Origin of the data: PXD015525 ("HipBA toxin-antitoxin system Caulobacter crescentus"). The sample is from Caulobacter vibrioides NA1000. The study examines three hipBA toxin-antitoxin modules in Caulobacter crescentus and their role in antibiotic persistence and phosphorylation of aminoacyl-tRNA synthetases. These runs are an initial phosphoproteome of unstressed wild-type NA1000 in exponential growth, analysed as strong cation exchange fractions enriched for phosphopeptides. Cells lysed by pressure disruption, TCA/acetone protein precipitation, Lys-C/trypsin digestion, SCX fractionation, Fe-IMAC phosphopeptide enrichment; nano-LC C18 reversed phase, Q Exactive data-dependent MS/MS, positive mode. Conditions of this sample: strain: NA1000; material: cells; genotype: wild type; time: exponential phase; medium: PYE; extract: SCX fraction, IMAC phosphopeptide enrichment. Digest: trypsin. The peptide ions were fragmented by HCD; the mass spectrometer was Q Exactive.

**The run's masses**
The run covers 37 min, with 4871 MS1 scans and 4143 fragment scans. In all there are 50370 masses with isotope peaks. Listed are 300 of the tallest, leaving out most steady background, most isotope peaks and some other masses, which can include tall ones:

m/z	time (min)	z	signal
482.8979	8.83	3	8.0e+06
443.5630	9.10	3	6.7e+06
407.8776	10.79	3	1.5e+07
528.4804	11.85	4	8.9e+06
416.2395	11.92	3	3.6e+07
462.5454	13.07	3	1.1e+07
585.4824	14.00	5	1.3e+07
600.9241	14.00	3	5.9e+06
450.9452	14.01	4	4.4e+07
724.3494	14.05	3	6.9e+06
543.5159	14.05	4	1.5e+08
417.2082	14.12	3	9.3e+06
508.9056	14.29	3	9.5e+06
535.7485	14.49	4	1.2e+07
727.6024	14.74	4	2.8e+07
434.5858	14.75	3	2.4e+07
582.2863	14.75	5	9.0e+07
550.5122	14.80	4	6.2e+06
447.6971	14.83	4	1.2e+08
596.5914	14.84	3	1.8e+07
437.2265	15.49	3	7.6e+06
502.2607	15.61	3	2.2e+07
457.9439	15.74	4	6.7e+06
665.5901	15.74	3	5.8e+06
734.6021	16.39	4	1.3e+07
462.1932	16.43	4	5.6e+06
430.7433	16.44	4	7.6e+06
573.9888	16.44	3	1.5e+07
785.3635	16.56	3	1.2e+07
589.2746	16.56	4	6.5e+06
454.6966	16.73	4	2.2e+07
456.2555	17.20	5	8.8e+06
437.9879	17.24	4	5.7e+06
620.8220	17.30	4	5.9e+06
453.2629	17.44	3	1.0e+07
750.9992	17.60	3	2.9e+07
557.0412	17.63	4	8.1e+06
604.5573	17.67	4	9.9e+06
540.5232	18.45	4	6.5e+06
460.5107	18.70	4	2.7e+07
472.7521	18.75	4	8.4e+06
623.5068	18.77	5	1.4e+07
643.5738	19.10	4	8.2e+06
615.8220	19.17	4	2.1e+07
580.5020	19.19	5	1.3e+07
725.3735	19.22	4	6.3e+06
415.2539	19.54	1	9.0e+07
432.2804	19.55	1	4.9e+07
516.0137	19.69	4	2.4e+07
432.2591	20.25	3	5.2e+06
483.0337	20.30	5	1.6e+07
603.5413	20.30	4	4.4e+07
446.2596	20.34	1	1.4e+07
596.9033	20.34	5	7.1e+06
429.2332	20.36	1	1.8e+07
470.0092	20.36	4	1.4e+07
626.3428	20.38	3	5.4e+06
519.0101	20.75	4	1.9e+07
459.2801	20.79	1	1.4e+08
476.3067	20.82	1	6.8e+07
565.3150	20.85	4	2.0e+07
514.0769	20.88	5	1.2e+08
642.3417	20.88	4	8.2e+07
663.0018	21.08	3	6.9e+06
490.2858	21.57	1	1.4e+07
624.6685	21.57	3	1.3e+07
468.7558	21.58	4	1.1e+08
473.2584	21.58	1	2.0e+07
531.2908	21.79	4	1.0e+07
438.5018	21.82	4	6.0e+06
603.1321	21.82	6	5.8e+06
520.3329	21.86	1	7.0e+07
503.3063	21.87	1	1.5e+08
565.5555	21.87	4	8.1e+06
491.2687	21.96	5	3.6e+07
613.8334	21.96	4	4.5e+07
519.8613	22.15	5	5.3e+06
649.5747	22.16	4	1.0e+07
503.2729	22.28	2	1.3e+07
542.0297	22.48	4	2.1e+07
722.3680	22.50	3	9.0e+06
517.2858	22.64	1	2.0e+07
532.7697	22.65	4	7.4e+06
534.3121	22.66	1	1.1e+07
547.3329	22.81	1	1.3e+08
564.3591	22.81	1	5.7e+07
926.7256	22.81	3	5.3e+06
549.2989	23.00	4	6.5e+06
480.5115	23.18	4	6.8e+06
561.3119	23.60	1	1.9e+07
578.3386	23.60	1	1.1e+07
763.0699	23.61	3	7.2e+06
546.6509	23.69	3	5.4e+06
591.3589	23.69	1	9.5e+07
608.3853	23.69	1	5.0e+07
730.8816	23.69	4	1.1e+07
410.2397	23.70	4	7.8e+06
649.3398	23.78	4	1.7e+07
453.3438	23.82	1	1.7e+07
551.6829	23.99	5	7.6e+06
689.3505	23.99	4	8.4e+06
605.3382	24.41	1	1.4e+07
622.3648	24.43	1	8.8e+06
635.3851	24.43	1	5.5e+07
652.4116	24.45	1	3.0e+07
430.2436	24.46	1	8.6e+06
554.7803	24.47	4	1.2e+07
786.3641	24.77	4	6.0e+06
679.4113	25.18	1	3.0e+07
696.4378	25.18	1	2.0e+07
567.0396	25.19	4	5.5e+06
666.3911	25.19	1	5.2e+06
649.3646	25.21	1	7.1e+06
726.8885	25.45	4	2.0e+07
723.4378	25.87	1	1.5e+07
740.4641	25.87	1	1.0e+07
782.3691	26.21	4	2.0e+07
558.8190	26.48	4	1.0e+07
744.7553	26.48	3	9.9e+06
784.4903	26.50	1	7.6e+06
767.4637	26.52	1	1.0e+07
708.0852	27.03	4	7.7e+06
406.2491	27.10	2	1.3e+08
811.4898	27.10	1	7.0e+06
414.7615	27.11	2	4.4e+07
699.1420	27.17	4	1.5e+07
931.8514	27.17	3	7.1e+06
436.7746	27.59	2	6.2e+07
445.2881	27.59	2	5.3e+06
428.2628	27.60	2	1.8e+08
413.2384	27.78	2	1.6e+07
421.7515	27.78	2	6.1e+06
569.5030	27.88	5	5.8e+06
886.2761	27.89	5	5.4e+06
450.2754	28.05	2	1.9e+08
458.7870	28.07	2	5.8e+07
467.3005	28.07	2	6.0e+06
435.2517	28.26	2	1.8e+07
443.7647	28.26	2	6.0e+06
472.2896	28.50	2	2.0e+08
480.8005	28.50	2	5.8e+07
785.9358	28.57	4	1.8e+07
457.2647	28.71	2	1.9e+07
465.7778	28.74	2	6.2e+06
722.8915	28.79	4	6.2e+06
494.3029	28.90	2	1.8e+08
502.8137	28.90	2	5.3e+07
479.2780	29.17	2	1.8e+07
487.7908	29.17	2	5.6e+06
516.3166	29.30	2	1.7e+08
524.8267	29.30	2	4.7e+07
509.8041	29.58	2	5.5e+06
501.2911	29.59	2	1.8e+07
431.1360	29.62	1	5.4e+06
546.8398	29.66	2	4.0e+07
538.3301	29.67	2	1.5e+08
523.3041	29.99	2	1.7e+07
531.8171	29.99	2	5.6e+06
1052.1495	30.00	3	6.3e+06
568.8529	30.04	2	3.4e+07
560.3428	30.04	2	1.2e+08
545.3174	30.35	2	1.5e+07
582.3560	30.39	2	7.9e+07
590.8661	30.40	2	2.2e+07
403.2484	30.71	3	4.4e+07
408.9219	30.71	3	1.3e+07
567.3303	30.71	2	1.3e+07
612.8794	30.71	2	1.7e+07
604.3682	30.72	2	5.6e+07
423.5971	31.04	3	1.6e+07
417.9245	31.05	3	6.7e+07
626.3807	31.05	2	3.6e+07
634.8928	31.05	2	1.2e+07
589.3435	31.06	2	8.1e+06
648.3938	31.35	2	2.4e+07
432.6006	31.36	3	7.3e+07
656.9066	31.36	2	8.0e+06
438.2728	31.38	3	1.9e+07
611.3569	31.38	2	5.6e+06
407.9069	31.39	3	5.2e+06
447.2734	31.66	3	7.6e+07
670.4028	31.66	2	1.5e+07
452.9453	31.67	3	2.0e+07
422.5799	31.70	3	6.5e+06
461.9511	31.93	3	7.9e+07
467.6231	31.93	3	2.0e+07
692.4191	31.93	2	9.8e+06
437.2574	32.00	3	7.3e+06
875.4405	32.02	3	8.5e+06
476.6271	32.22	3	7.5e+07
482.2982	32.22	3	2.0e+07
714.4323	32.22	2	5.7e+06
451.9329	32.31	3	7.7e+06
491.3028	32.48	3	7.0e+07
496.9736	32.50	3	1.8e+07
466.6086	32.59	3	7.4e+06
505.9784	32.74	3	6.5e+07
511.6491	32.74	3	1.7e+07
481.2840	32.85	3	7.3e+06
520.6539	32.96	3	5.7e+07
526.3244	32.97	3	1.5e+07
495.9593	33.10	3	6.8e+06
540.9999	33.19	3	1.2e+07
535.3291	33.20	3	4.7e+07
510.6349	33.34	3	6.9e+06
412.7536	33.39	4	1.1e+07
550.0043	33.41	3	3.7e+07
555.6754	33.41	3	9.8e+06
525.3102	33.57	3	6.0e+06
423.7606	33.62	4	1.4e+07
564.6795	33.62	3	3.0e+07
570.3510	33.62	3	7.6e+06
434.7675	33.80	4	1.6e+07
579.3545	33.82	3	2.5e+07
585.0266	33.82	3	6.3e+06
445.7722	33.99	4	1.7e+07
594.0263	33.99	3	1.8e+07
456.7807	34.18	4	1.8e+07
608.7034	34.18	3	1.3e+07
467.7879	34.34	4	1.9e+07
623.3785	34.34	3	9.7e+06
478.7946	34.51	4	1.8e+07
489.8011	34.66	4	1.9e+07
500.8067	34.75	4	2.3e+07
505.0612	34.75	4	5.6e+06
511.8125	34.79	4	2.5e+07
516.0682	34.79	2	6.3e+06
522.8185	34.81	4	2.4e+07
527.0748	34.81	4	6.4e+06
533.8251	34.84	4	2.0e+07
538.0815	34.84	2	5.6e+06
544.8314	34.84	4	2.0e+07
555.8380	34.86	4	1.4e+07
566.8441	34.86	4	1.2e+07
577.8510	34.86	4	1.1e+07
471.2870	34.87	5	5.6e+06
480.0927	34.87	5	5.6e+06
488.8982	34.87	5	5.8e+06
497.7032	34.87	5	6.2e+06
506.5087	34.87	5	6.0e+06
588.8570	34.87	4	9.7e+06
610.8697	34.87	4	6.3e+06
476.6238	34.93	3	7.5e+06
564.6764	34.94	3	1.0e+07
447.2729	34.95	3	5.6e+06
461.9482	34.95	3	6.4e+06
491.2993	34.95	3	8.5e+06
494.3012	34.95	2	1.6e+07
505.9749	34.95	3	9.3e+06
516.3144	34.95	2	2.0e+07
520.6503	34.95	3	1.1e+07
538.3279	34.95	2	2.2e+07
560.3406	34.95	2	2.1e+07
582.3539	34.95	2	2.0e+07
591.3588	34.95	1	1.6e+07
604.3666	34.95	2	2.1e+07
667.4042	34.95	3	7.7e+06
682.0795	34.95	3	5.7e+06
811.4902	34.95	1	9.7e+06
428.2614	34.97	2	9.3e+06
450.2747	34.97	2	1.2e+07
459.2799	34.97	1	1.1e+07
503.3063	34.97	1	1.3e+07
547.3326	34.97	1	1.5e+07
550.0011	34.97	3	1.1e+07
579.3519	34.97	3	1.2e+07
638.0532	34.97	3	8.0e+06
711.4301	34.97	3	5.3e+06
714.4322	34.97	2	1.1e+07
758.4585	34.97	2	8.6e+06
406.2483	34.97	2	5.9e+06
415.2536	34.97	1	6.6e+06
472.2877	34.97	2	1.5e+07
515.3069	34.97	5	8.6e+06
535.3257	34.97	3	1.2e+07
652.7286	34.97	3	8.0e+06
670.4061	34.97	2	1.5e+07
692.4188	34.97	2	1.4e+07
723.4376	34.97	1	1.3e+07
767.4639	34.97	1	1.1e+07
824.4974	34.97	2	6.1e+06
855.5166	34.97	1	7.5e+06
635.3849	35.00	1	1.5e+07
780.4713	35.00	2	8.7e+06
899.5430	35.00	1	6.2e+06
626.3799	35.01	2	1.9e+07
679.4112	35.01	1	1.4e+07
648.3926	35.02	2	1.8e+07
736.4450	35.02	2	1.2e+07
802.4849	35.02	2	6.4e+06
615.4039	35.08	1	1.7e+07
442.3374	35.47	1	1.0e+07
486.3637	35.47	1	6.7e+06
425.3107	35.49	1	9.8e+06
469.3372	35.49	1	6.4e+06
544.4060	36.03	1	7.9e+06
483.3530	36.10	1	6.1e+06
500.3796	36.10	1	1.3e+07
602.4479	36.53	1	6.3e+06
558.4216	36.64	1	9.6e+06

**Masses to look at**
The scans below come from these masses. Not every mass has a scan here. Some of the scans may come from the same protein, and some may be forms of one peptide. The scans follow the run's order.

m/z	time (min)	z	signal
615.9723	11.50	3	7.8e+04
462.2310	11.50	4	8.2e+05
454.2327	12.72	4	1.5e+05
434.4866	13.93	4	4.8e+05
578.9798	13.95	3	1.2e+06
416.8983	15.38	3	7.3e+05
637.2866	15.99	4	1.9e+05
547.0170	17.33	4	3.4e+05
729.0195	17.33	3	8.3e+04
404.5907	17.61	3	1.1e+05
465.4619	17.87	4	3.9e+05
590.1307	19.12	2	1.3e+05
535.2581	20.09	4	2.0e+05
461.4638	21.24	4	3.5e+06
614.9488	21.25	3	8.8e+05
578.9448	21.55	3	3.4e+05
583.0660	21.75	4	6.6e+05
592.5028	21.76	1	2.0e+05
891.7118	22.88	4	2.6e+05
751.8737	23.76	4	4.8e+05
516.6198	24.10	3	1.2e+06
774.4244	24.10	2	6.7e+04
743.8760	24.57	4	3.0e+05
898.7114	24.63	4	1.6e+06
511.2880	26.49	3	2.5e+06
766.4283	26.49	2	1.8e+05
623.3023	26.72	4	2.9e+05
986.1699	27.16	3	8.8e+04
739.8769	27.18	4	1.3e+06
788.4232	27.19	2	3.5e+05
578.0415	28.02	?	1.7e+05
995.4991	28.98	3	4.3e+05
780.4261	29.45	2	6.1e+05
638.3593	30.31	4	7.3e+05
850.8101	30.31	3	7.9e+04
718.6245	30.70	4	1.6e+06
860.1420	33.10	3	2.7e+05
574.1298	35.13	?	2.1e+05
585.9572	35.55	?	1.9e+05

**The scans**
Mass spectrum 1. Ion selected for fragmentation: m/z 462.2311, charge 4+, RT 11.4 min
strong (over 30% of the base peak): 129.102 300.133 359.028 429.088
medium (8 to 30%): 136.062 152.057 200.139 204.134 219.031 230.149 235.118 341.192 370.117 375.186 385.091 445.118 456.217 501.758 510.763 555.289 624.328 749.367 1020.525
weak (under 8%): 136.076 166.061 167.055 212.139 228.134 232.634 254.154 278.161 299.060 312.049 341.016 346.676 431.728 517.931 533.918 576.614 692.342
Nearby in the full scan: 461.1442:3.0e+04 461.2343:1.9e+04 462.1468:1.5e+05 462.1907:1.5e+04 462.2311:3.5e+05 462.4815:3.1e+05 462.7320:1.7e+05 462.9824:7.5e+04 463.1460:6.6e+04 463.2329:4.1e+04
Putative IDs:
  TKPHC[Dioxidation]NIGTIGHVDHGK | probable
From: Elongation factor Tu (tufA, Q99QM0)
What each peak is: 129.102 y1-H2O, 204.134 y2, 212.139 b2-H2O, 230.149 b2, 232.634 b4^2+, 300.133 b5^2+, 341.192 y3, 346.676 y6^2+, 370.117 PHC[Dioxidation] internal, 375.186 y7^2+, 431.728 y8^2+, 456.217 y4, 501.758 y10-H2O^2+, 510.763 y10^2+, 555.289 y5, 624.328 y12^2+, 692.342 y6, 749.367 y7, 1020.525 y10

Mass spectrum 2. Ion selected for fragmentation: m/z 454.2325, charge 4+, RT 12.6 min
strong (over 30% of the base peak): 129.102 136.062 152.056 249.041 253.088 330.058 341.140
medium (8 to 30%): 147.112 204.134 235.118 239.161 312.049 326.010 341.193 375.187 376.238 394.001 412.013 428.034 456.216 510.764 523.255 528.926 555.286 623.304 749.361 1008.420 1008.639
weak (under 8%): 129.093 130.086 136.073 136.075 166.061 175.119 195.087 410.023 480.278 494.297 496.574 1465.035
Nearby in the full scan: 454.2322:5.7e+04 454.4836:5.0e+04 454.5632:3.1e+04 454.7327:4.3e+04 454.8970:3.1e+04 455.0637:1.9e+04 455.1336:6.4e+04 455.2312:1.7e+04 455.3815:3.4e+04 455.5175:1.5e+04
Relative to scan 1, the neutral mass is about 31.99 Da lighter. Shared peaks include that scan's y2, y3, y4, y5, y7, y7^2+ and y10^2+.
Putative IDs:
  TKPHCNIGTIGHVDHGK | confident
From: Elongation factor Tu (tufA, Q99QM0)
What each peak is: 129.102 y1-H2O, 130.086 y1-NH3, 147.112 y1, 204.134 y2, 341.193 y3, 375.187 y7^2+, 456.216 y4, 496.574 y14^3+, 510.764 y10^2+, 528.926 y15^3+, 555.286 y5, 749.361 y7

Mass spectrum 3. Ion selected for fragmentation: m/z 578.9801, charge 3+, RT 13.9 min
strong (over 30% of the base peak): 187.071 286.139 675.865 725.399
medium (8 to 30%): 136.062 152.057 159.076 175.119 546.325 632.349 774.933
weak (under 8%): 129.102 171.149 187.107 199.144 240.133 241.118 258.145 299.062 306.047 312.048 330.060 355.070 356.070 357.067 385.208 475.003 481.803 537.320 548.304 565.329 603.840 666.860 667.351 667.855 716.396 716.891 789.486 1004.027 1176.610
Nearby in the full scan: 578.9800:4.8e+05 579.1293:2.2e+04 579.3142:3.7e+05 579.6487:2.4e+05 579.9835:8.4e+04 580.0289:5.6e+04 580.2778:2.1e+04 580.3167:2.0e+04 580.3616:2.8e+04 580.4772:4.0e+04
Putative IDs:
  DAVVSGDEGVIKPHRR | confident
From: Haloacid dehalogenase superfamily, subfamily IA (CCNA_03429, A0A0H3CEW8)
What each peak is: 159.076 a2, 171.149 VV-CO internal, 175.119 y1, 187.071 b2, 187.107 VS internal, 199.144 VV internal, 258.145 a3, 286.139 b3, 385.208 b4, 481.803 y8^2+, 537.320 y9-H2O^2+, 546.325 y9^2+, 548.304 y4-NH3, 565.329 y4, 603.840 y10^2+, 632.349 y11^2+, 666.860 y12-H2O^2+, 667.351 y12-NH3^2+, 667.855 y12-NH3^2+ isotope, 675.865 y12^2+, 716.396 y13-H2O^2+, 716.891 y13-NH3^2+, 725.399 y13^2+, 774.933 y14^2+, 789.486 y6-NH3

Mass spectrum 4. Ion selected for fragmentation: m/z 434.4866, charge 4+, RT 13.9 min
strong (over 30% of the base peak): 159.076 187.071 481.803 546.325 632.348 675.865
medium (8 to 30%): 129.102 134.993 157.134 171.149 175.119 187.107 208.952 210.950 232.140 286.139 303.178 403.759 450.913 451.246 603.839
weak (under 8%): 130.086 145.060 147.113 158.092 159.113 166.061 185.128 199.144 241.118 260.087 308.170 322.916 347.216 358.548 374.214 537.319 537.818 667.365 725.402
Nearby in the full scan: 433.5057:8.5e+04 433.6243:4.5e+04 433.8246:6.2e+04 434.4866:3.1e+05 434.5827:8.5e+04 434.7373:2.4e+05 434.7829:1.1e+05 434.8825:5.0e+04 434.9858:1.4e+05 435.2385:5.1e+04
The same neutral mass as scan 3, in a different charge state and at about the same time. The peaks in common include scan 3's b3, y1, y8^2+, y9^2+, y10^2+, y11^2+, y12^2+ and y13^2+.
Putative IDs:
  DAVVSGDEGVIKPHRR | confident
From: Haloacid dehalogenase superfamily, subfamily IA (CCNA_03429, A0A0H3CEW8)
What each peak is: 145.060 SG internal, 158.092 y1-NH3, 159.076 a2, 159.113 VS-CO internal, 171.149 VV-CO internal, 175.119 y1, 187.071 b2, 187.107 VS internal, 199.144 VV internal, 260.087 SGD internal, 286.139 b3, 347.216 y5^2+, 403.759 y6^2+, 450.913 y12^3+, 451.246 y12^3+ isotope, 481.803 y8^2+, 537.319 y9-H2O^2+, 537.818 y9-H2O^2+ isotope, 546.325 y9^2+, 603.839 y10^2+, 632.348 y11^2+, 675.865 y12^2+, 725.402 y13^2+

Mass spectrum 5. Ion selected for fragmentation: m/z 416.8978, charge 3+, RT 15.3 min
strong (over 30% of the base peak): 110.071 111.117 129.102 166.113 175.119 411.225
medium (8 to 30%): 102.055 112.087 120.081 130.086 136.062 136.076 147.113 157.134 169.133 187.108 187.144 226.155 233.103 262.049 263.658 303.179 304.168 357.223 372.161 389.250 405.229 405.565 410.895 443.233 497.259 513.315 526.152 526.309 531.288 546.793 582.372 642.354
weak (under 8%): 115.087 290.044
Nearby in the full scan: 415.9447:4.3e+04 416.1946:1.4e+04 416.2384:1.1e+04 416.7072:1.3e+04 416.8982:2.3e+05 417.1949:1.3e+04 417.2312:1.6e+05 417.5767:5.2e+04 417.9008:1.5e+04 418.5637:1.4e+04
Putative IDs:
  RVTVGEFERR | confident
From: Potassium channel protein (CCNA_01688, A0A0H3CA15)
What each peak is: 102.055 imm E, 112.087 imm R-NH3, 120.081 b2-NH3^2+, 166.113 y2^2+, 175.119 y1, 304.168 y4^2+, 357.223 b3, 410.895 precursor-H2O^3+, 411.225 precursor-NH3^3+, 443.233 y3-NH3, 497.259 y8^2+, 513.315 b5, 546.793 y9^2+, 642.354 b6

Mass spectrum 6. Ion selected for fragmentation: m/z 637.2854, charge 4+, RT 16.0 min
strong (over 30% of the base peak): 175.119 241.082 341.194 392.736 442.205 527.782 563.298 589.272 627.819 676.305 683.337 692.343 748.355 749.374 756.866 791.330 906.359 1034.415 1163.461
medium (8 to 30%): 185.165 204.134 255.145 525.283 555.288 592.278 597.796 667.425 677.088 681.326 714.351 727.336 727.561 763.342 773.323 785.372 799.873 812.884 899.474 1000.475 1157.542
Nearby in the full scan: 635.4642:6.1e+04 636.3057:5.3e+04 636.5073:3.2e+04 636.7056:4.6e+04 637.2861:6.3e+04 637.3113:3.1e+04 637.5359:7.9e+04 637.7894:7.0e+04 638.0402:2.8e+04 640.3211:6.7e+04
Putative IDs:
  [Formyl]-ERGAFSDDQEEEAPSRPAGPHVH | likely
From: Uncharacterized protein (CCNA_02774, A0A0H3C9Y6), if the peptide is right
What each peak is: 255.145 y2, 341.194 PSR internal, 442.205 b4, 527.782 y10^2+, 563.298 y11^2+, 589.272 b5, 627.819 y12^2+, 676.305 b6, 683.337 y13-H2O^2+, 692.343 y13^2+, 748.355 y14-NH3^2+, 756.866 y14^2+, 763.342 a7, 773.323 b7-H2O, 791.330 b7, 906.359 b8, 1034.415 b9, 1163.461 b10

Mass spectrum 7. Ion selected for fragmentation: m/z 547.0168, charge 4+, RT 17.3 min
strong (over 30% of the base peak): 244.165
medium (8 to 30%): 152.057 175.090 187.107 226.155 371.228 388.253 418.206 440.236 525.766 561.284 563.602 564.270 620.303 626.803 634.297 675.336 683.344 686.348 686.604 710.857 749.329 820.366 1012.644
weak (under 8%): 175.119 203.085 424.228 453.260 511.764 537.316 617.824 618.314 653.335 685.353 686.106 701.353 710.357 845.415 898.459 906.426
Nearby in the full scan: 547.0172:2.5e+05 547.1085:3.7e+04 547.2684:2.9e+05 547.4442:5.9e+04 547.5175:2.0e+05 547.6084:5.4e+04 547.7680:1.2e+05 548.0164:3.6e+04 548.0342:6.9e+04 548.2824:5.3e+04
Putative IDs:
  MAGPVHFRNNQLADSSTDPK | probable
From: Microsomal dipeptidase (CCNA_02832, A0A0H3CAT8)
What each peak is: 175.090 a2, 203.085 b2, 226.155 y2-H2O, 244.165 y2, 418.206 b11^3+, 626.803 b11^2+, 634.297 y6, 683.344 b12^2+, 710.357 b13-NH3^2+, 710.857 b13-NH3^2+ isotope, 749.329 y7, 820.366 y8

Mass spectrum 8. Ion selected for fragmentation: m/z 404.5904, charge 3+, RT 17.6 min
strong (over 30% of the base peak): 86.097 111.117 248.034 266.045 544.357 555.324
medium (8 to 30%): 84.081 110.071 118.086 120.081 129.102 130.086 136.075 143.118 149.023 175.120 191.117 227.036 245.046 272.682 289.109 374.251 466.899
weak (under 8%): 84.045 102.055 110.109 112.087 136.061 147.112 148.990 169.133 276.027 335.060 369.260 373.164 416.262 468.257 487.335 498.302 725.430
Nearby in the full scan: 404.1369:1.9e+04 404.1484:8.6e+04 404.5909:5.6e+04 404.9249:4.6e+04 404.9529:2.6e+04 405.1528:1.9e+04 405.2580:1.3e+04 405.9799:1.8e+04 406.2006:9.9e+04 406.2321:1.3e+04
Putative IDs:
  RVLEGLGLARK | confident
From: RNA-binding protein, YlxR family (CCNA_00042, A0A0H3C2L2)
What each peak is: 84.045 imm E-H2O, 84.081 imm K-NH3, 86.097 imm L/I, 102.055 imm E, 112.087 imm R-NH3, 120.081 b2-NH3^2+, 129.102 y1-H2O, 130.086 y1-NH3, 147.112 y1, 272.682 y5^2+, 369.260 b3, 374.251 y3, 487.335 y4, 498.302 b4, 544.357 y5, 555.324 b5, 725.430 b7

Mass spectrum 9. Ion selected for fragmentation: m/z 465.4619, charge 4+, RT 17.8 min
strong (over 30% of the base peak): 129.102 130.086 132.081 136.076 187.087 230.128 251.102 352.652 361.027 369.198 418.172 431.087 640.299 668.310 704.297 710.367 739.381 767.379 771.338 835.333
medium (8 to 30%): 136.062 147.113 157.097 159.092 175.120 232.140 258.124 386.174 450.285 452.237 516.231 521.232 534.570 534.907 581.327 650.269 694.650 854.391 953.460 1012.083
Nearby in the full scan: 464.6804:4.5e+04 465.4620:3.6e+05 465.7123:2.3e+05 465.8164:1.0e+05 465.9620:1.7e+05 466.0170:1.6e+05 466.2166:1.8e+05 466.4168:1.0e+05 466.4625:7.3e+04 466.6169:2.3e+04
Putative IDs:
  AWDRPAGGGGVMGMM[Oxidation]HGR | likely
  AWDRPAGGGGVMGM[Oxidation]MHGR | unlikely
From: Oxygen-dependent coproporphyrinogen-III oxidase (hemF, B8GZX1)
What each peak is for the leading candidate: 159.092 imm W, 175.120 y1, 230.128 a2, 232.140 y2, 258.124 b2, 352.652 y6^2+, 369.198 y3, 386.174 y7-CH4SO^2+, 418.172 y7^2+, 452.237 y4-CH4SO, 516.231 y4, 534.570 y16^3+, 534.907 y16^3+ isotope, 640.299 y6-CH4SO, 704.297 y6, 771.338 y7-CH4SO, 835.333 y7

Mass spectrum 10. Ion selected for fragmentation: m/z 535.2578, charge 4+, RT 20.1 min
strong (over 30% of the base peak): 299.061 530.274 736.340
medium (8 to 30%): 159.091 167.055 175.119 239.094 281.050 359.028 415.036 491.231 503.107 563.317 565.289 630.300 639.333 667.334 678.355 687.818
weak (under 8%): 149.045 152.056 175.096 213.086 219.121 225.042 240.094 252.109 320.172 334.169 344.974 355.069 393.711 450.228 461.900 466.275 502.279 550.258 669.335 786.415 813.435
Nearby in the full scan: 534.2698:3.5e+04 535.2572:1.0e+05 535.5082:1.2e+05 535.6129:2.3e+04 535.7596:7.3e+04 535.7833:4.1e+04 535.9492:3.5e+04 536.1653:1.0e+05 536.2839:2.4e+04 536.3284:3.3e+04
Putative IDs:
  RLMEHPDFDRYDLSSTR | probable
From: Long-chain-fatty-acid--CoA ligase (CCNA_03292, A0A0H3CCX6)
What each peak is: 175.119 y1, 334.169 b5^2+, 450.228 y4, 491.231 y12^3+, 502.279 a4, 530.274 b4, 563.317 y5, 630.300 y10^2+, 667.334 b5, 687.818 y11^2+, 736.340 y12^2+

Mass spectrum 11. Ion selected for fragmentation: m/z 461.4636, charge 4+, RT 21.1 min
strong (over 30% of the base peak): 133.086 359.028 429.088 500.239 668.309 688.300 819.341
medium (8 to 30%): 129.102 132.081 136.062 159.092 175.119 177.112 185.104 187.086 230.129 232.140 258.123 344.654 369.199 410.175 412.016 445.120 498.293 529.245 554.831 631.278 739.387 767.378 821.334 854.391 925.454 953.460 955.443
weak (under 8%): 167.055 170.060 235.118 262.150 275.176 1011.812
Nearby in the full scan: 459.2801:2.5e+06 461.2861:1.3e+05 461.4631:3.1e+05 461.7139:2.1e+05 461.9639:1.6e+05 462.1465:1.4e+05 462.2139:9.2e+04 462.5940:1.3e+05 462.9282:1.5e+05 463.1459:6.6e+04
Putative IDs:
  AWDRPAGGGGVMGMMHGR | confident
From: Oxygen-dependent coproporphyrinogen-III oxidase (hemF, B8GZX1)
What each peak is: 159.092 imm W, 175.119 y1, 185.104 y3^2+, 230.129 a2, 232.140 y2, 258.123 b2, 344.654 y6^2+, 369.199 y3, 410.175 y7^2+, 500.239 y4, 529.245 b4, 631.278 y5, 688.300 y6, 819.341 y7

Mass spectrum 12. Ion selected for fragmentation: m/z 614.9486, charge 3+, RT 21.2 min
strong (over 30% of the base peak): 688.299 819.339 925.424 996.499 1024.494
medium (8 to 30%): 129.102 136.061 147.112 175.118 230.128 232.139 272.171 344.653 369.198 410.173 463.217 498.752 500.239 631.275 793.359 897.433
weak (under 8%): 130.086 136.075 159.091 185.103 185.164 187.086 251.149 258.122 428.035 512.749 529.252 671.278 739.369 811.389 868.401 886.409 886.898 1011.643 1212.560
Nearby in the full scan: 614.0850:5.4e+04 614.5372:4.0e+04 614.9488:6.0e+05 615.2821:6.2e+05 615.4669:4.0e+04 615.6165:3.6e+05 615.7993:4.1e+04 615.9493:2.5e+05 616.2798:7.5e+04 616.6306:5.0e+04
The same neutral mass as scan 11, in a different charge state and at about the same time. The peaks in common include scan 11's y3, y3^2+, y4, y5, y6, y6^2+, y7 and y7^2+.
Putative IDs:
  AWDRPAGGGGVMGMMHGR | confident
From: Oxygen-dependent coproporphyrinogen-III oxidase (hemF, B8GZX1)
What each peak is: 159.091 imm W, 175.118 y1, 185.103 y3^2+, 230.128 a2, 232.139 y2, 258.122 b2, 344.653 y6^2+, 369.198 y3, 410.173 y7^2+, 463.217 b10^2+, 500.239 y4, 512.749 b11^2+, 529.252 b4, 631.275 y5, 671.278 y6-NH3, 688.299 y6, 793.359 y16^2+, 811.389 b8, 819.339 y7, 868.401 b9, 897.433 a10, 925.424 b10, 996.499 a11, 1024.494 b11, 1212.560 b13

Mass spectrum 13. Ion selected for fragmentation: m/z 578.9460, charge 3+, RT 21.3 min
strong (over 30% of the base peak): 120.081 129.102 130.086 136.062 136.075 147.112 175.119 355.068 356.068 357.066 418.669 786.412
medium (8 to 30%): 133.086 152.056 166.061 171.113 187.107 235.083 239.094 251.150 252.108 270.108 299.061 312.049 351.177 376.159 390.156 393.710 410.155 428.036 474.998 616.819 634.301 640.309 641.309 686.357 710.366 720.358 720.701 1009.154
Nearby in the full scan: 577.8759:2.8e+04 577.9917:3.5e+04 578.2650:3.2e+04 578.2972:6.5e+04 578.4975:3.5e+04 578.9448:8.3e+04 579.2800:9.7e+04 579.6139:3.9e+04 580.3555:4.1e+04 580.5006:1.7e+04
Putative IDs: no reliable match

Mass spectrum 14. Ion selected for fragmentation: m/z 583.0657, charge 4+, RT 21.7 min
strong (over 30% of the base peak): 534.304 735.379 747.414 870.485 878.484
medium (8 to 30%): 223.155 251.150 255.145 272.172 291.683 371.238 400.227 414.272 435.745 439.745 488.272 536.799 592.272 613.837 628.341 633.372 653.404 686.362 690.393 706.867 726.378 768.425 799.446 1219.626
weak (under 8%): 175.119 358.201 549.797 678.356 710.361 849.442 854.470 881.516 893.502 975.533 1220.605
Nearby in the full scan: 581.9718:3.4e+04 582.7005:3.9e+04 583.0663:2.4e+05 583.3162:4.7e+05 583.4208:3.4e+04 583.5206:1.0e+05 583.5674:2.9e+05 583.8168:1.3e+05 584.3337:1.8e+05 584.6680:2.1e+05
Putative IDs:
  HIVSLRGDPPPGEGGIGGVYVPR | confident
From: Methylenetetrahydrofolate reductase (CCNA_02224, A0A0H3C9A8)
What each peak is: 175.119 y1, 223.155 a2, 251.150 b2, 255.145 y2-NH3, 272.172 y2, 358.201 b10^3+, 371.238 y3, 439.745 b8^2+, 488.272 b9^2+, 534.304 y4, 536.799 b10^2+, 613.837 b12^2+, 633.372 y5, 678.356 b13^2+, 690.393 y6, 706.867 b14^2+, 735.379 b15^2+, 747.414 y7, 878.484 b8, 975.533 b9

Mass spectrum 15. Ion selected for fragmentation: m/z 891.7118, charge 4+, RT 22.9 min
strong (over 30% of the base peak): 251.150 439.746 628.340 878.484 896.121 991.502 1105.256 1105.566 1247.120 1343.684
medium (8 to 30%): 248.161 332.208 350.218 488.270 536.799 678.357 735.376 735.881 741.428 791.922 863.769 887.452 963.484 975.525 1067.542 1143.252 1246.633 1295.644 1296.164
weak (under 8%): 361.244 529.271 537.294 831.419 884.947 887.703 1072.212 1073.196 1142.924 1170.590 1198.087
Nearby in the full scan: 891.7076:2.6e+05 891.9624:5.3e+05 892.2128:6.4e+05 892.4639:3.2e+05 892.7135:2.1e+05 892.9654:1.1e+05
Relative to scan 14, this peptide measures about 1234.58 Da heavier. Recurring here: scan 14's b2, b8, b8^2+, b9^2+, b10^2+, b13^2+ and b15^2+.
Putative IDs:
  HIVSLRGDPPPGEGGIGGVYVPRADGYANATELTK | probable
From: Methylenetetrahydrofolate reductase (CCNA_02224, A0A0H3C9A8)
What each peak is: 248.161 y2, 251.150 b2, 332.208 b3-H2O, 350.218 b3, 361.244 y3, 439.746 b8^2+, 488.270 b9^2+, 536.799 b10^2+, 678.357 b13^2+, 735.376 b15^2+, 735.881 b15^2+ isotope, 791.922 b16^2+, 831.419 y25^3+, 863.769 y26^3+, 878.484 b8, 884.947 y16^2+, 887.452 precursor-NH3^4+, 887.703 precursor-NH3^4+ isotope, 896.121 y27^3+, 991.502 y19^2+, 1067.542 y10, 1072.212 y32^3+, 1142.924 y34^3+, 1143.252 y34^3+ isotope, 1198.087 y24^2+, 1246.633 y25^2+, 1343.684 y27^2+

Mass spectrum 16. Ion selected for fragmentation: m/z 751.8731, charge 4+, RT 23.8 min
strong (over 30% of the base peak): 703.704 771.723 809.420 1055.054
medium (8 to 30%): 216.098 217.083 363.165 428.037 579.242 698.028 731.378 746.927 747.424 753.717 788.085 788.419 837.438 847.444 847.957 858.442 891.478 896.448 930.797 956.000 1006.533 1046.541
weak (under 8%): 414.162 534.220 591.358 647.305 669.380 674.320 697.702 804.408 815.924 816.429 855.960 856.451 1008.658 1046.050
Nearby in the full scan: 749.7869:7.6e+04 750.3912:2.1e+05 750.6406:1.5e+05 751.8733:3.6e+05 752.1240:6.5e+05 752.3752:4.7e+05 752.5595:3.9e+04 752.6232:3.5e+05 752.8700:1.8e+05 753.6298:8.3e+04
Putative IDs:
  TDTNFLGM[Oxidation]PTEAW[Dioxidation]GVSNNVRPGLRAPR | possible
From: DUF2141 domain-containing protein (CCNA_02423, A0A0H3CC23), if the peptide is right
What each peak is: 216.098 TN internal, 217.083 b2, 363.165 TNF internal, 414.162 b4-H2O, 579.242 b5, 674.320 b6-H2O, 703.704 y19^3+, 746.927 y14^2+, 747.424 y14^2+ isotope, 771.723 y21^3+, 809.420 y22^3+, 847.444 y15-NH3^2+, 855.960 y15^2+, 858.442 y23^3+, 891.478 y16^2+, 896.448 y24^3+, 956.000 y17^2+, 1006.533 y18^2+, 1046.050 y19-H2O^2+, 1046.541 y19-NH3^2+, 1055.054 y19^2+

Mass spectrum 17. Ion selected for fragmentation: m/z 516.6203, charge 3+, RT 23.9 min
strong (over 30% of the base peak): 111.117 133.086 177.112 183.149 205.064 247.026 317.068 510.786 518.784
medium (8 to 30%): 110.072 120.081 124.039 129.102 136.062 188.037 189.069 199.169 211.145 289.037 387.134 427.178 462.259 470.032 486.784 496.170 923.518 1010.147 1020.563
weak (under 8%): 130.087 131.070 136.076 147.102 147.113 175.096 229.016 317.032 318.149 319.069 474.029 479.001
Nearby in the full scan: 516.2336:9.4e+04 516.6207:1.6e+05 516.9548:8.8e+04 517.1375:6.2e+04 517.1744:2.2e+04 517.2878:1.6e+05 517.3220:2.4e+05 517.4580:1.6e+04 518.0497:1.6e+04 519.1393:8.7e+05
Putative IDs:
  GM[Oxidation]IPLPPAVHIQMK | probable
From: Phosphate-binding protein (CCNA_01583, A0A0H3C9T4)
What each peak is: 110.072 imm H, 129.102 y1-H2O, 130.087 y1-NH3, 147.113 y1, 205.064 b2, 318.149 b3, 462.259 y8^2+, 510.786 y9^2+, 923.518 y8, 1020.563 y9

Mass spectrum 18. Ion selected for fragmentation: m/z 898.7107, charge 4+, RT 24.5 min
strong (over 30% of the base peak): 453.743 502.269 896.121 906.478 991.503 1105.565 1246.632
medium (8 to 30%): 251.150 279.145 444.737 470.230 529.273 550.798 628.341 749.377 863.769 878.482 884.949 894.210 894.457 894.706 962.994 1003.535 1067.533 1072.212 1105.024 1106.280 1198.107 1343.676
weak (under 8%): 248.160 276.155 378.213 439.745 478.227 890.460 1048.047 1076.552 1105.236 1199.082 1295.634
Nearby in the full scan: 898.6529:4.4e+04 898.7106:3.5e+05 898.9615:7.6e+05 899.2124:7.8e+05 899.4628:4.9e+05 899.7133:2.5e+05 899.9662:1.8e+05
Putative IDs:
  [Formyl]-HIVSLRGDPPPGEGGIGGVYVPRADGYANATELTK | unlikely
From: Methylenetetrahydrofolate reductase (CCNA_02224, A0A0H3C9A8), if the peptide is right
What each peak is: 248.160 y2, 251.150 a2, 279.145 b2, 378.213 b3, 444.737 b8-H2O^2+, 453.743 b8^2+, 478.227 PPPGE internal, 502.269 b9^2+, 550.798 b10^2+, 749.377 b15^2+, 863.769 y26^3+, 878.482 a8, 884.949 y16^2+, 894.210 precursor-H2O^4+, 894.457 precursor-NH3^4+, 894.706 precursor-NH3^4+ isotope, 896.121 y27^3+, 906.478 b8, 962.994 y18^2+, 991.503 y19^2+, 1003.535 b9, 1048.047 y20^2+, 1067.533 y10, 1072.212 y32^3+, 1076.552 y21^2+, 1105.236 y33^3+, 1198.107 y24^2+, 1246.632 y25^2+, 1343.676 y27^2+

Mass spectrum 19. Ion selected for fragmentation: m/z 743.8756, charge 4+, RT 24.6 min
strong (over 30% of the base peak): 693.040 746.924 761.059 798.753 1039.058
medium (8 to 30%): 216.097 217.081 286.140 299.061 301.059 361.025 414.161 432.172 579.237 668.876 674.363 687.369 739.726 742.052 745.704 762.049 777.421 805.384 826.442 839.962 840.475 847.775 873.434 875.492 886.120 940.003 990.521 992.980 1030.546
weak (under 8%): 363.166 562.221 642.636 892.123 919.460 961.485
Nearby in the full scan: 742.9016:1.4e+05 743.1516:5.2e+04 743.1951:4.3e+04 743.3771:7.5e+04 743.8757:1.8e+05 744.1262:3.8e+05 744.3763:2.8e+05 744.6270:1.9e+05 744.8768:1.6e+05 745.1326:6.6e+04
Putative IDs:
  TDTNFLGM[Oxidation]PTEAWGVSNNVRPGLRAPR | probable
From: DUF2141 domain-containing protein (CCNA_02423, A0A0H3CC23)
What each peak is: 216.097 TN internal, 217.081 b2, 363.166 TNF internal, 414.161 b4-H2O, 432.172 b4, 562.221 b5-NH3, 579.237 b5, 668.876 y12^2+, 693.040 y19^3+, 742.052 y20^3+, 746.924 y14^2+, 761.059 y21^3+, 798.753 y22^3+, 839.962 y15^2+, 847.775 y23^3+, 875.492 y16^2+, 919.460 y25^3+, 940.003 y17^2+, 990.521 y18^2+, 1030.546 y19-NH3^2+, 1039.058 y19^2+

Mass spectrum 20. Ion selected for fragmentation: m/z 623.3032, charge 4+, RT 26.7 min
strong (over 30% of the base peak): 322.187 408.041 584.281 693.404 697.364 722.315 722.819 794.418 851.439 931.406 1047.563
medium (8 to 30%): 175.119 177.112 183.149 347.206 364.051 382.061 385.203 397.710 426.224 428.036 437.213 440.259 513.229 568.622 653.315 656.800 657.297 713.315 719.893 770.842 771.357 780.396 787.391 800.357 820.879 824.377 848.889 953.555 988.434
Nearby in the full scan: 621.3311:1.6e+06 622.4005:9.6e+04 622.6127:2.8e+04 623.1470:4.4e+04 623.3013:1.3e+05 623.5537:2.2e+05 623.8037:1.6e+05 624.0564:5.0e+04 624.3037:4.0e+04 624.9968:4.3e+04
Putative IDs:
  MPRPGNYDGPDKDPVGPLFDFR | confident
From: Pectate lyase (CCNA_03254, A0A0H3CB70)
What each peak is: 175.119 y1, 322.187 y2, 385.203 b3, 397.710 y6^2+, 426.224 y7^2+, 437.213 y3, 584.281 y4, 653.315 b6, 697.364 y5, 713.315 b13-H2O^2+, 722.315 b13^2+, 722.819 b13^2+ isotope, 770.842 b14^2+, 780.396 y14^2+, 794.418 y6, 848.889 b16^2+, 851.439 y7, 931.406 b8, 988.434 b9, 1047.563 y9

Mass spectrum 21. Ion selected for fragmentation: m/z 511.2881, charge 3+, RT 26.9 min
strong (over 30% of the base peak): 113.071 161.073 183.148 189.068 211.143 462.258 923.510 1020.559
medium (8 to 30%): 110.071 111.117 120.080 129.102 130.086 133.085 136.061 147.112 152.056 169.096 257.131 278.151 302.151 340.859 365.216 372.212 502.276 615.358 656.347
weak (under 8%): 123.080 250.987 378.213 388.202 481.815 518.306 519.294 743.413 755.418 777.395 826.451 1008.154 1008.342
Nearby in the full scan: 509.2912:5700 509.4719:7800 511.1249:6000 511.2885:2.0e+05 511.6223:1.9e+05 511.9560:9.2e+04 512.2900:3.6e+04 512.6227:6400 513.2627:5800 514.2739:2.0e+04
Against scan 17, this peptide measures about 16.00 Da lighter. The peaks in common include that scan's y1, y8, y8^2+ and y9. Shifted by that mass: that scan's b2 to 189.068, b3 to 302.151.
Putative IDs:
  GMIPLPPAVHIQMK | confident
From: Phosphate-binding protein (CCNA_01583, A0A0H3C9T4)
What each peak is: 110.071 imm H, 129.102 y1-H2O, 130.086 y1-NH3, 147.112 y1, 161.073 a2, 169.096 PA internal, 183.148 IP-CO internal, 189.068 b2, 211.143 IP internal, 278.151 y2, 302.151 b3, 365.216 PPAV internal, 378.213 y6^2+, 388.202 y3-H2O, 462.258 y8^2+, 502.276 PPAVH internal, 518.306 PAVHI internal, 519.294 y4, 615.358 PPAVHI internal, 656.347 y5, 755.418 y6, 826.451 y7, 923.510 y8, 1020.559 y9

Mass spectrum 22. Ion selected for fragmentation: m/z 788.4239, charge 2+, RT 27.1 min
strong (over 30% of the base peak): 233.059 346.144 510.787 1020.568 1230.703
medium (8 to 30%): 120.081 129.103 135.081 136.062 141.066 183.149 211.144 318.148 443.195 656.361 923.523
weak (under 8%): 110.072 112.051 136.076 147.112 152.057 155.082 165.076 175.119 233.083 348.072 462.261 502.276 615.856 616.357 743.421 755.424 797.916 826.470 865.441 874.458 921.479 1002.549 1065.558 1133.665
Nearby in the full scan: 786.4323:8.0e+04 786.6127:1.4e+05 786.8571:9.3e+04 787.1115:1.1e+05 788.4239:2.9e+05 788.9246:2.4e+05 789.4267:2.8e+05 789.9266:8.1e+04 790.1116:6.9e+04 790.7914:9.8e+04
Compared with scan 17, the neutral mass is about 27.99 Da heavier. Shared peaks include that scan's y1, y8, y8^2+, y9 and y9^2+. Shifted by that mass: scan 17's b2 to 233.059, b3 to 346.144.
Putative IDs:
  [Formyl]-GM[Oxidation]IPLPPAVHIQMK | probable
From: Phosphate-binding protein (CCNA_01583, A0A0H3C9T4)
What each peak is: 110.072 imm H, 129.103 y1-H2O, 147.112 y1, 183.149 IP-CO internal, 211.144 IP internal, 233.059 b2, 318.148 a3, 346.144 b3, 443.195 b4, 462.261 y8^2+, 502.276 PPAVH internal, 510.787 y9^2+, 615.856 y11^2+, 656.361 y5, 755.424 y6, 923.523 y8, 1020.568 y9, 1230.703 y11

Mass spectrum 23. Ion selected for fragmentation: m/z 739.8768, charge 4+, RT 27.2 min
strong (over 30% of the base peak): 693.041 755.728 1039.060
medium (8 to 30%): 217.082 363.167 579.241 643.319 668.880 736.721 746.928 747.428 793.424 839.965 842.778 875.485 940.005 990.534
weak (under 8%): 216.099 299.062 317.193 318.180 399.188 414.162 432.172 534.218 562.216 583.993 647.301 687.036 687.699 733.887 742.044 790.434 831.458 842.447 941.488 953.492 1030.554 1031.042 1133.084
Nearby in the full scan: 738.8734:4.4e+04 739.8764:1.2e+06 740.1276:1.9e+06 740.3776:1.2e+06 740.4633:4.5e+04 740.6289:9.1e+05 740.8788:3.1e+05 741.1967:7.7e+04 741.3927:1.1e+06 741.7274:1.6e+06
Against scan 19, this peptide measures about 16.00 Da lighter. The peaks in common include that scan's y12^2+, y14^2+, y15^2+, y16^2+, y17^2+, y18^2+, y19^2+ and y19^3+. Shifted by that mass, divided by the ion's charge: that scan's y20^3+ to 736.721, y21^3+ to 755.728, y22^3+ to 793.424, y23^3+ to 842.447.
Putative IDs:
  TDTNFLGMPTEAWGVSNNVRPGLRAPR | probable
From: DUF2141 domain-containing protein (CCNA_02423, A0A0H3CC23)
What each peak is: 216.099 TN internal, 217.082 b2, 318.180 FLG internal, 363.167 TNF internal, 399.188 PTEA internal, 414.162 b4-H2O, 432.172 b4, 562.216 b5-NH3, 579.241 b5, 583.993 y16^3+, 668.880 y12^2+, 693.041 y19^3+, 736.721 y20^3+, 746.928 y14^2+, 747.428 y14^2+ isotope, 755.728 y21^3+, 793.424 y22^3+, 831.458 y15-NH3^2+, 839.965 y15^2+, 842.447 y23^3+, 842.778 y23^3+ isotope, 875.485 y16^2+, 940.005 y17^2+, 990.534 y18^2+, 1039.060 y19^2+, 1133.084 y21^2+

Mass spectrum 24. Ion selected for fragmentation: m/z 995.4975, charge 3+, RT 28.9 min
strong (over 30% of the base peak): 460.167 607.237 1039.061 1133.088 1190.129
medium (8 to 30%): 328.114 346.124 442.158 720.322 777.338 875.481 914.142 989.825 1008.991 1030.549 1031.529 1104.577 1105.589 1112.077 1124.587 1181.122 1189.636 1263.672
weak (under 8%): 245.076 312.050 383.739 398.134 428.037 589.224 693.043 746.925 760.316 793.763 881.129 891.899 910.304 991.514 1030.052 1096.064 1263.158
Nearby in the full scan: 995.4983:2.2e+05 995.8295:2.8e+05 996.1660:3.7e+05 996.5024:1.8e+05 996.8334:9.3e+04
Putative IDs:
  [Formyl]-TDTNFLGMPTEAWGVSNNVRPGLRAPR | possible
From: DUF2141 domain-containing protein (CCNA_02423, A0A0H3CC23), if the peptide is right
What each peak is: 245.076 b2, 328.114 b3-H2O, 346.124 b3, 383.739 y7^2+, 442.158 b4-H2O, 460.167 b4, 589.224 b5-H2O, 607.237 b5, 720.322 b6, 746.925 y14^2+, 760.316 b7-NH3, 777.338 b7, 875.481 y16^2+, 914.142 y25^3+, 989.825 precursor-NH3^3+, 1030.052 y19-H2O^2+, 1030.549 y19-NH3^2+, 1039.061 y19^2+, 1096.064 y20-NH3^2+, 1104.577 y20^2+, 1124.587 y21-NH3^2+, 1133.088 y21^2+, 1181.122 y22-NH3^2+, 1189.636 y22^2+, 1190.129 y22^2+ isotope, 1263.158 y23^2+

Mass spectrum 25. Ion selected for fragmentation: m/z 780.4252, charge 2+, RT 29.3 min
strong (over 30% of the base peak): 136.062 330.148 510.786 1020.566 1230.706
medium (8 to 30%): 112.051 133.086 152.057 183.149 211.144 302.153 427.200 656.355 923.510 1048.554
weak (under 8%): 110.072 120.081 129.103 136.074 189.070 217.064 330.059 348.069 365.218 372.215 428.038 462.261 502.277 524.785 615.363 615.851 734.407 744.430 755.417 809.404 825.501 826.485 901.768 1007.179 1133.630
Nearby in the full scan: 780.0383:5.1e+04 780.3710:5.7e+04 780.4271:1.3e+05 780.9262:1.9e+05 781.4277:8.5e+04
Compared with scan 22, this peptide measures about 16.00 Da lighter. The peaks in common include scan 22's y5, y6, y8, y8^2+, y9, y9^2+, y11 and y11^2+. Moved by the same mass: that scan's b2 to 217.064, b3 to 330.148, b4 to 427.200.
Putative IDs:
  [Formyl]-GMIPLPPAVHIQMK | probable
From: Phosphate-binding protein (CCNA_01583, A0A0H3C9T4)
What each peak is: 110.072 imm H, 129.103 y1-H2O, 183.149 IP-CO internal, 189.070 a2, 211.144 IP internal, 217.064 b2, 302.153 a3, 330.148 b3, 365.218 PPAV internal, 427.200 b4, 462.261 y8^2+, 502.277 y4-NH3, 510.786 y9^2+, 615.363 PPAVHI internal, 615.851 y11^2+, 656.355 y5, 755.417 y6, 923.510 y8, 1020.566 y9, 1230.706 y11

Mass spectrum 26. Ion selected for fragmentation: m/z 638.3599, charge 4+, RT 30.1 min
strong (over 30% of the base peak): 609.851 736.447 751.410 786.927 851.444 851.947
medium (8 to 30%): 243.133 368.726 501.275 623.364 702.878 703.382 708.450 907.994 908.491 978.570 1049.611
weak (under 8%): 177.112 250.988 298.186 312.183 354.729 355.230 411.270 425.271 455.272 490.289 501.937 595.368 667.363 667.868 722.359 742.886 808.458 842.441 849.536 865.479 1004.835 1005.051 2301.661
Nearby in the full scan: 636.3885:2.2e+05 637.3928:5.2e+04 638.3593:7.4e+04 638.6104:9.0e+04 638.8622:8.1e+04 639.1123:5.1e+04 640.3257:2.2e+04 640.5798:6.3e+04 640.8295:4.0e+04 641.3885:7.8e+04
Putative IDs:
  IGRQPAILEAPADFGRELSVIAAR | probable
From: N5-carboxyaminoimidazole ribonucleotide synthase (purK, A0A0H3CBG8)
What each peak is: 243.133 LE internal, 312.183 b6^2+, 368.726 b7^2+, 425.271 b8^2+, 455.272 b4, 501.275 y14^3+, 595.368 a6, 609.851 y11^2+, 623.364 b6, 667.363 y12^2+, 667.868 y12^2+ isotope, 702.878 y13^2+, 703.382 y13^2+ isotope, 708.450 a7, 736.447 b7, 742.886 y14-NH3^2+, 751.410 y14^2+, 786.927 y15^2+, 842.441 y16-H2O^2+, 849.536 b8, 851.444 y16^2+, 851.947 y16^2+ isotope, 907.994 y17^2+, 908.491 y17^2+ isotope, 978.570 b9, 1049.611 b10

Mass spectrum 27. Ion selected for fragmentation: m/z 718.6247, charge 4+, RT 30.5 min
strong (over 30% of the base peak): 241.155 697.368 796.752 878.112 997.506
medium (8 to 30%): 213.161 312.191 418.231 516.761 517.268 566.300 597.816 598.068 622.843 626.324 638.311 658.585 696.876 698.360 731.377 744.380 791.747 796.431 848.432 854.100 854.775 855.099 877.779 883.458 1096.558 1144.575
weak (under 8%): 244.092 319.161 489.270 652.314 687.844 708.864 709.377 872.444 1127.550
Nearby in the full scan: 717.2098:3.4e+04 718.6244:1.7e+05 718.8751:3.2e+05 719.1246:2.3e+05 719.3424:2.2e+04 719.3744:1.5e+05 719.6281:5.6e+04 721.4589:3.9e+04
Putative IDs:
  [Formyl]-LVAGDPVSGHRPSVDVLFNSVAHAVGDK | unlikely
From: Protein-glutamate methylesterase/protein-glutamine glutaminase 1 (cheB1, O87717), if the peptide is right
What each peak is: 213.161 a2, 241.155 b2, 244.092 AGD internal, 312.191 b3, 319.161 y3, 418.231 y4, 489.270 y5, 626.324 y6, 658.585 y26^4+, 697.368 y7, 731.377 y21^3+, 796.431 y8, 796.752 y23^3+, 854.100 y25^3+, 877.779 y26^3+, 878.112 y26^3+ isotope, 883.458 y9, 997.506 y10, 1096.558 y21^2+, 1127.550 y11-NH3, 1144.575 y11

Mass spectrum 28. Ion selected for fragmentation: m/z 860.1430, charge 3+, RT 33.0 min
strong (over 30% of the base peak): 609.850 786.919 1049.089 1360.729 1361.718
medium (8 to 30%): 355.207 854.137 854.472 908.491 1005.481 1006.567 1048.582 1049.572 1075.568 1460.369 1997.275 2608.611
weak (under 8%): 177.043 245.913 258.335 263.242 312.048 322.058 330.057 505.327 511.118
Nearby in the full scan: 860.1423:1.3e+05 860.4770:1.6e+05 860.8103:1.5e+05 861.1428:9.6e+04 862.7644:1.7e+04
Putative IDs:
  [Formyl]-IGRQPAILEAPADFGRELSVIAAR | unlikely
From: N5-carboxyaminoimidazole ribonucleotide synthase (purK, A0A0H3CBG8), if the peptide is right
What each peak is: 355.207 b3, 609.850 y11^2+, 786.919 y15^2+, 854.137 precursor-H2O^3+, 854.472 precursor-NH3^3+, 1006.567 b9, 1048.582 y20^2+, 1360.729 b13

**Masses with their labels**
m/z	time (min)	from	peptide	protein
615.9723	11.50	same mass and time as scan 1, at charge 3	TKPHC[Dioxidation]NIGTIGHVDHGK	tufA
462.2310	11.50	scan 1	TKPHC[Dioxidation]NIGTIGHVDHGK	tufA
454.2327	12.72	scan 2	TKPHCNIGTIGHVDHGK	tufA
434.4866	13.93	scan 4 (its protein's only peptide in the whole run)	DAVVSGDEGVIKPHRR	Haloacid dehalogenase superfamily, subfamily IA (A0A0H3CEW8) (rests on one peptide)
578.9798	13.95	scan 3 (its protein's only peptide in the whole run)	DAVVSGDEGVIKPHRR	Haloacid dehalogenase superfamily, subfamily IA (A0A0H3CEW8) (rests on one peptide)
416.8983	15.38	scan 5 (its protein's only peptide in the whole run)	RVTVGEFERR	Potassium channel protein (A0A0H3CA15) (rests on one peptide)
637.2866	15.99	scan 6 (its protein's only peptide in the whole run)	[Formyl]-ERGAFSDDQEEEAPSRPAGPHVH (uncertain)	Uncharacterized protein (A0A0H3C9Y6), if the peptide is right (rests on one peptide)
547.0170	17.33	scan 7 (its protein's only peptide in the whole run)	MAGPVHFRNNQLADSSTDPK	Microsomal dipeptidase (A0A0H3CAT8) (rests on one peptide)
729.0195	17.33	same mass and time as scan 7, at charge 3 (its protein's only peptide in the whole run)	MAGPVHFRNNQLADSSTDPK	Microsomal dipeptidase (A0A0H3CAT8) (rests on one peptide)
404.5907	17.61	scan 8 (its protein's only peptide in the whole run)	RVLEGLGLARK	RNA-binding protein, YlxR family (A0A0H3C2L2) (rests on one peptide)
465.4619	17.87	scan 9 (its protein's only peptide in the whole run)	AWDRPAGGGGVMGMM[Oxidation]HGR (site uncertain)	hemF (rests on one peptide)
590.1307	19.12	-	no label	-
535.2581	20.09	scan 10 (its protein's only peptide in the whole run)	RLMEHPDFDRYDLSSTR	Long-chain-fatty-acid--CoA ligase (A0A0H3CCX6) (rests on one peptide)
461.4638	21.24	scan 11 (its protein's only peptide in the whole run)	AWDRPAGGGGVMGMMHGR	hemF (rests on one peptide)
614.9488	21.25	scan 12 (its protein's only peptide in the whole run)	AWDRPAGGGGVMGMMHGR	hemF (rests on one peptide)
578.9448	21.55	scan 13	no label	-
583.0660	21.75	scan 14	HIVSLRGDPPPGEGGIGGVYVPR	Methylenetetrahydrofolate reductase (A0A0H3C9A8)
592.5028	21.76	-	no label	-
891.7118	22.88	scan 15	HIVSLRGDPPPGEGGIGGVYVPRADGYANATELTK	Methylenetetrahydrofolate reductase (A0A0H3C9A8)
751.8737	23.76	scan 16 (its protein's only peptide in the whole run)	TDTNFLGM[Oxidation]PTEAW[Dioxidation]GVSNNVRPGLRAPR (only a guess)	DUF2141 domain-containing protein (A0A0H3CC23), if the peptide is right (rests on one peptide)
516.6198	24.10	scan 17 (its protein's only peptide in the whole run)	GM[Oxidation]IPLPPAVHIQMK	Phosphate-binding protein (A0A0H3C9T4) (rests on one peptide)
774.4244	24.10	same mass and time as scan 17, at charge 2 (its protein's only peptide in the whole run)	GM[Oxidation]IPLPPAVHIQMK	Phosphate-binding protein (A0A0H3C9T4) (rests on one peptide)
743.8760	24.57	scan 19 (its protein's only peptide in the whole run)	TDTNFLGM[Oxidation]PTEAWGVSNNVRPGLRAPR	DUF2141 domain-containing protein (A0A0H3CC23) (rests on one peptide)
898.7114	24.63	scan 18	[Formyl]-HIVSLRGDPPPGEGGIGGVYVPRADGYANATELTK (only a guess)	Methylenetetrahydrofolate reductase (A0A0H3C9A8), if the peptide is right
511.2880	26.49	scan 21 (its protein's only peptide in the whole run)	GMIPLPPAVHIQMK	Phosphate-binding protein (A0A0H3C9T4) (rests on one peptide)
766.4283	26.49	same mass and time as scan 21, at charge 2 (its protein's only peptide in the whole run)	GMIPLPPAVHIQMK	Phosphate-binding protein (A0A0H3C9T4) (rests on one peptide)
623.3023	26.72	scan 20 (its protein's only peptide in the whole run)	MPRPGNYDGPDKDPVGPLFDFR	Pectate lyase (A0A0H3CB70) (rests on one peptide)
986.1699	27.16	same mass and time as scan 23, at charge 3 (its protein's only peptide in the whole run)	TDTNFLGMPTEAWGVSNNVRPGLRAPR	DUF2141 domain-containing protein (A0A0H3CC23) (rests on one peptide)
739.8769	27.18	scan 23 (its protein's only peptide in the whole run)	TDTNFLGMPTEAWGVSNNVRPGLRAPR	DUF2141 domain-containing protein (A0A0H3CC23) (rests on one peptide)
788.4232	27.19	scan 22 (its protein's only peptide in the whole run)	[Formyl]-GM[Oxidation]IPLPPAVHIQMK	Phosphate-binding protein (A0A0H3C9T4) (rests on one peptide)
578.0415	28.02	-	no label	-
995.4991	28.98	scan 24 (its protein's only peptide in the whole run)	[Formyl]-TDTNFLGMPTEAWGVSNNVRPGLRAPR (only a guess)	DUF2141 domain-containing protein (A0A0H3CC23), if the peptide is right (rests on one peptide)
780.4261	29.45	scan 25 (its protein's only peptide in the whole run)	[Formyl]-GMIPLPPAVHIQMK	Phosphate-binding protein (A0A0H3C9T4) (rests on one peptide)
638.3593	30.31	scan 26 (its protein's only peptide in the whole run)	IGRQPAILEAPADFGRELSVIAAR	purK (rests on one peptide)
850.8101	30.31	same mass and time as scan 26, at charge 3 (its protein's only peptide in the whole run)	IGRQPAILEAPADFGRELSVIAAR	purK (rests on one peptide)
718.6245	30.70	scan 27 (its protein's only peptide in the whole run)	[Formyl]-LVAGDPVSGHRPSVDVLFNSVAHAVGDK (only a guess)	cheB1, if the peptide is right (rests on one peptide)
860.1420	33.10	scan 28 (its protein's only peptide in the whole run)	[Formyl]-IGRQPAILEAPADFGRELSVIAAR (only a guess)	purK, if the peptide is right (rests on one peptide)
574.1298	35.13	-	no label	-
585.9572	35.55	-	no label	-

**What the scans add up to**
- Scans 14 and 15: 2 peptides of Methylenetetrahydrofolate reductase (CCNA_02224, A0A0H3C9A8). These scans cover residues 113-147 of its 314 residues. Scan 18 may belong here too.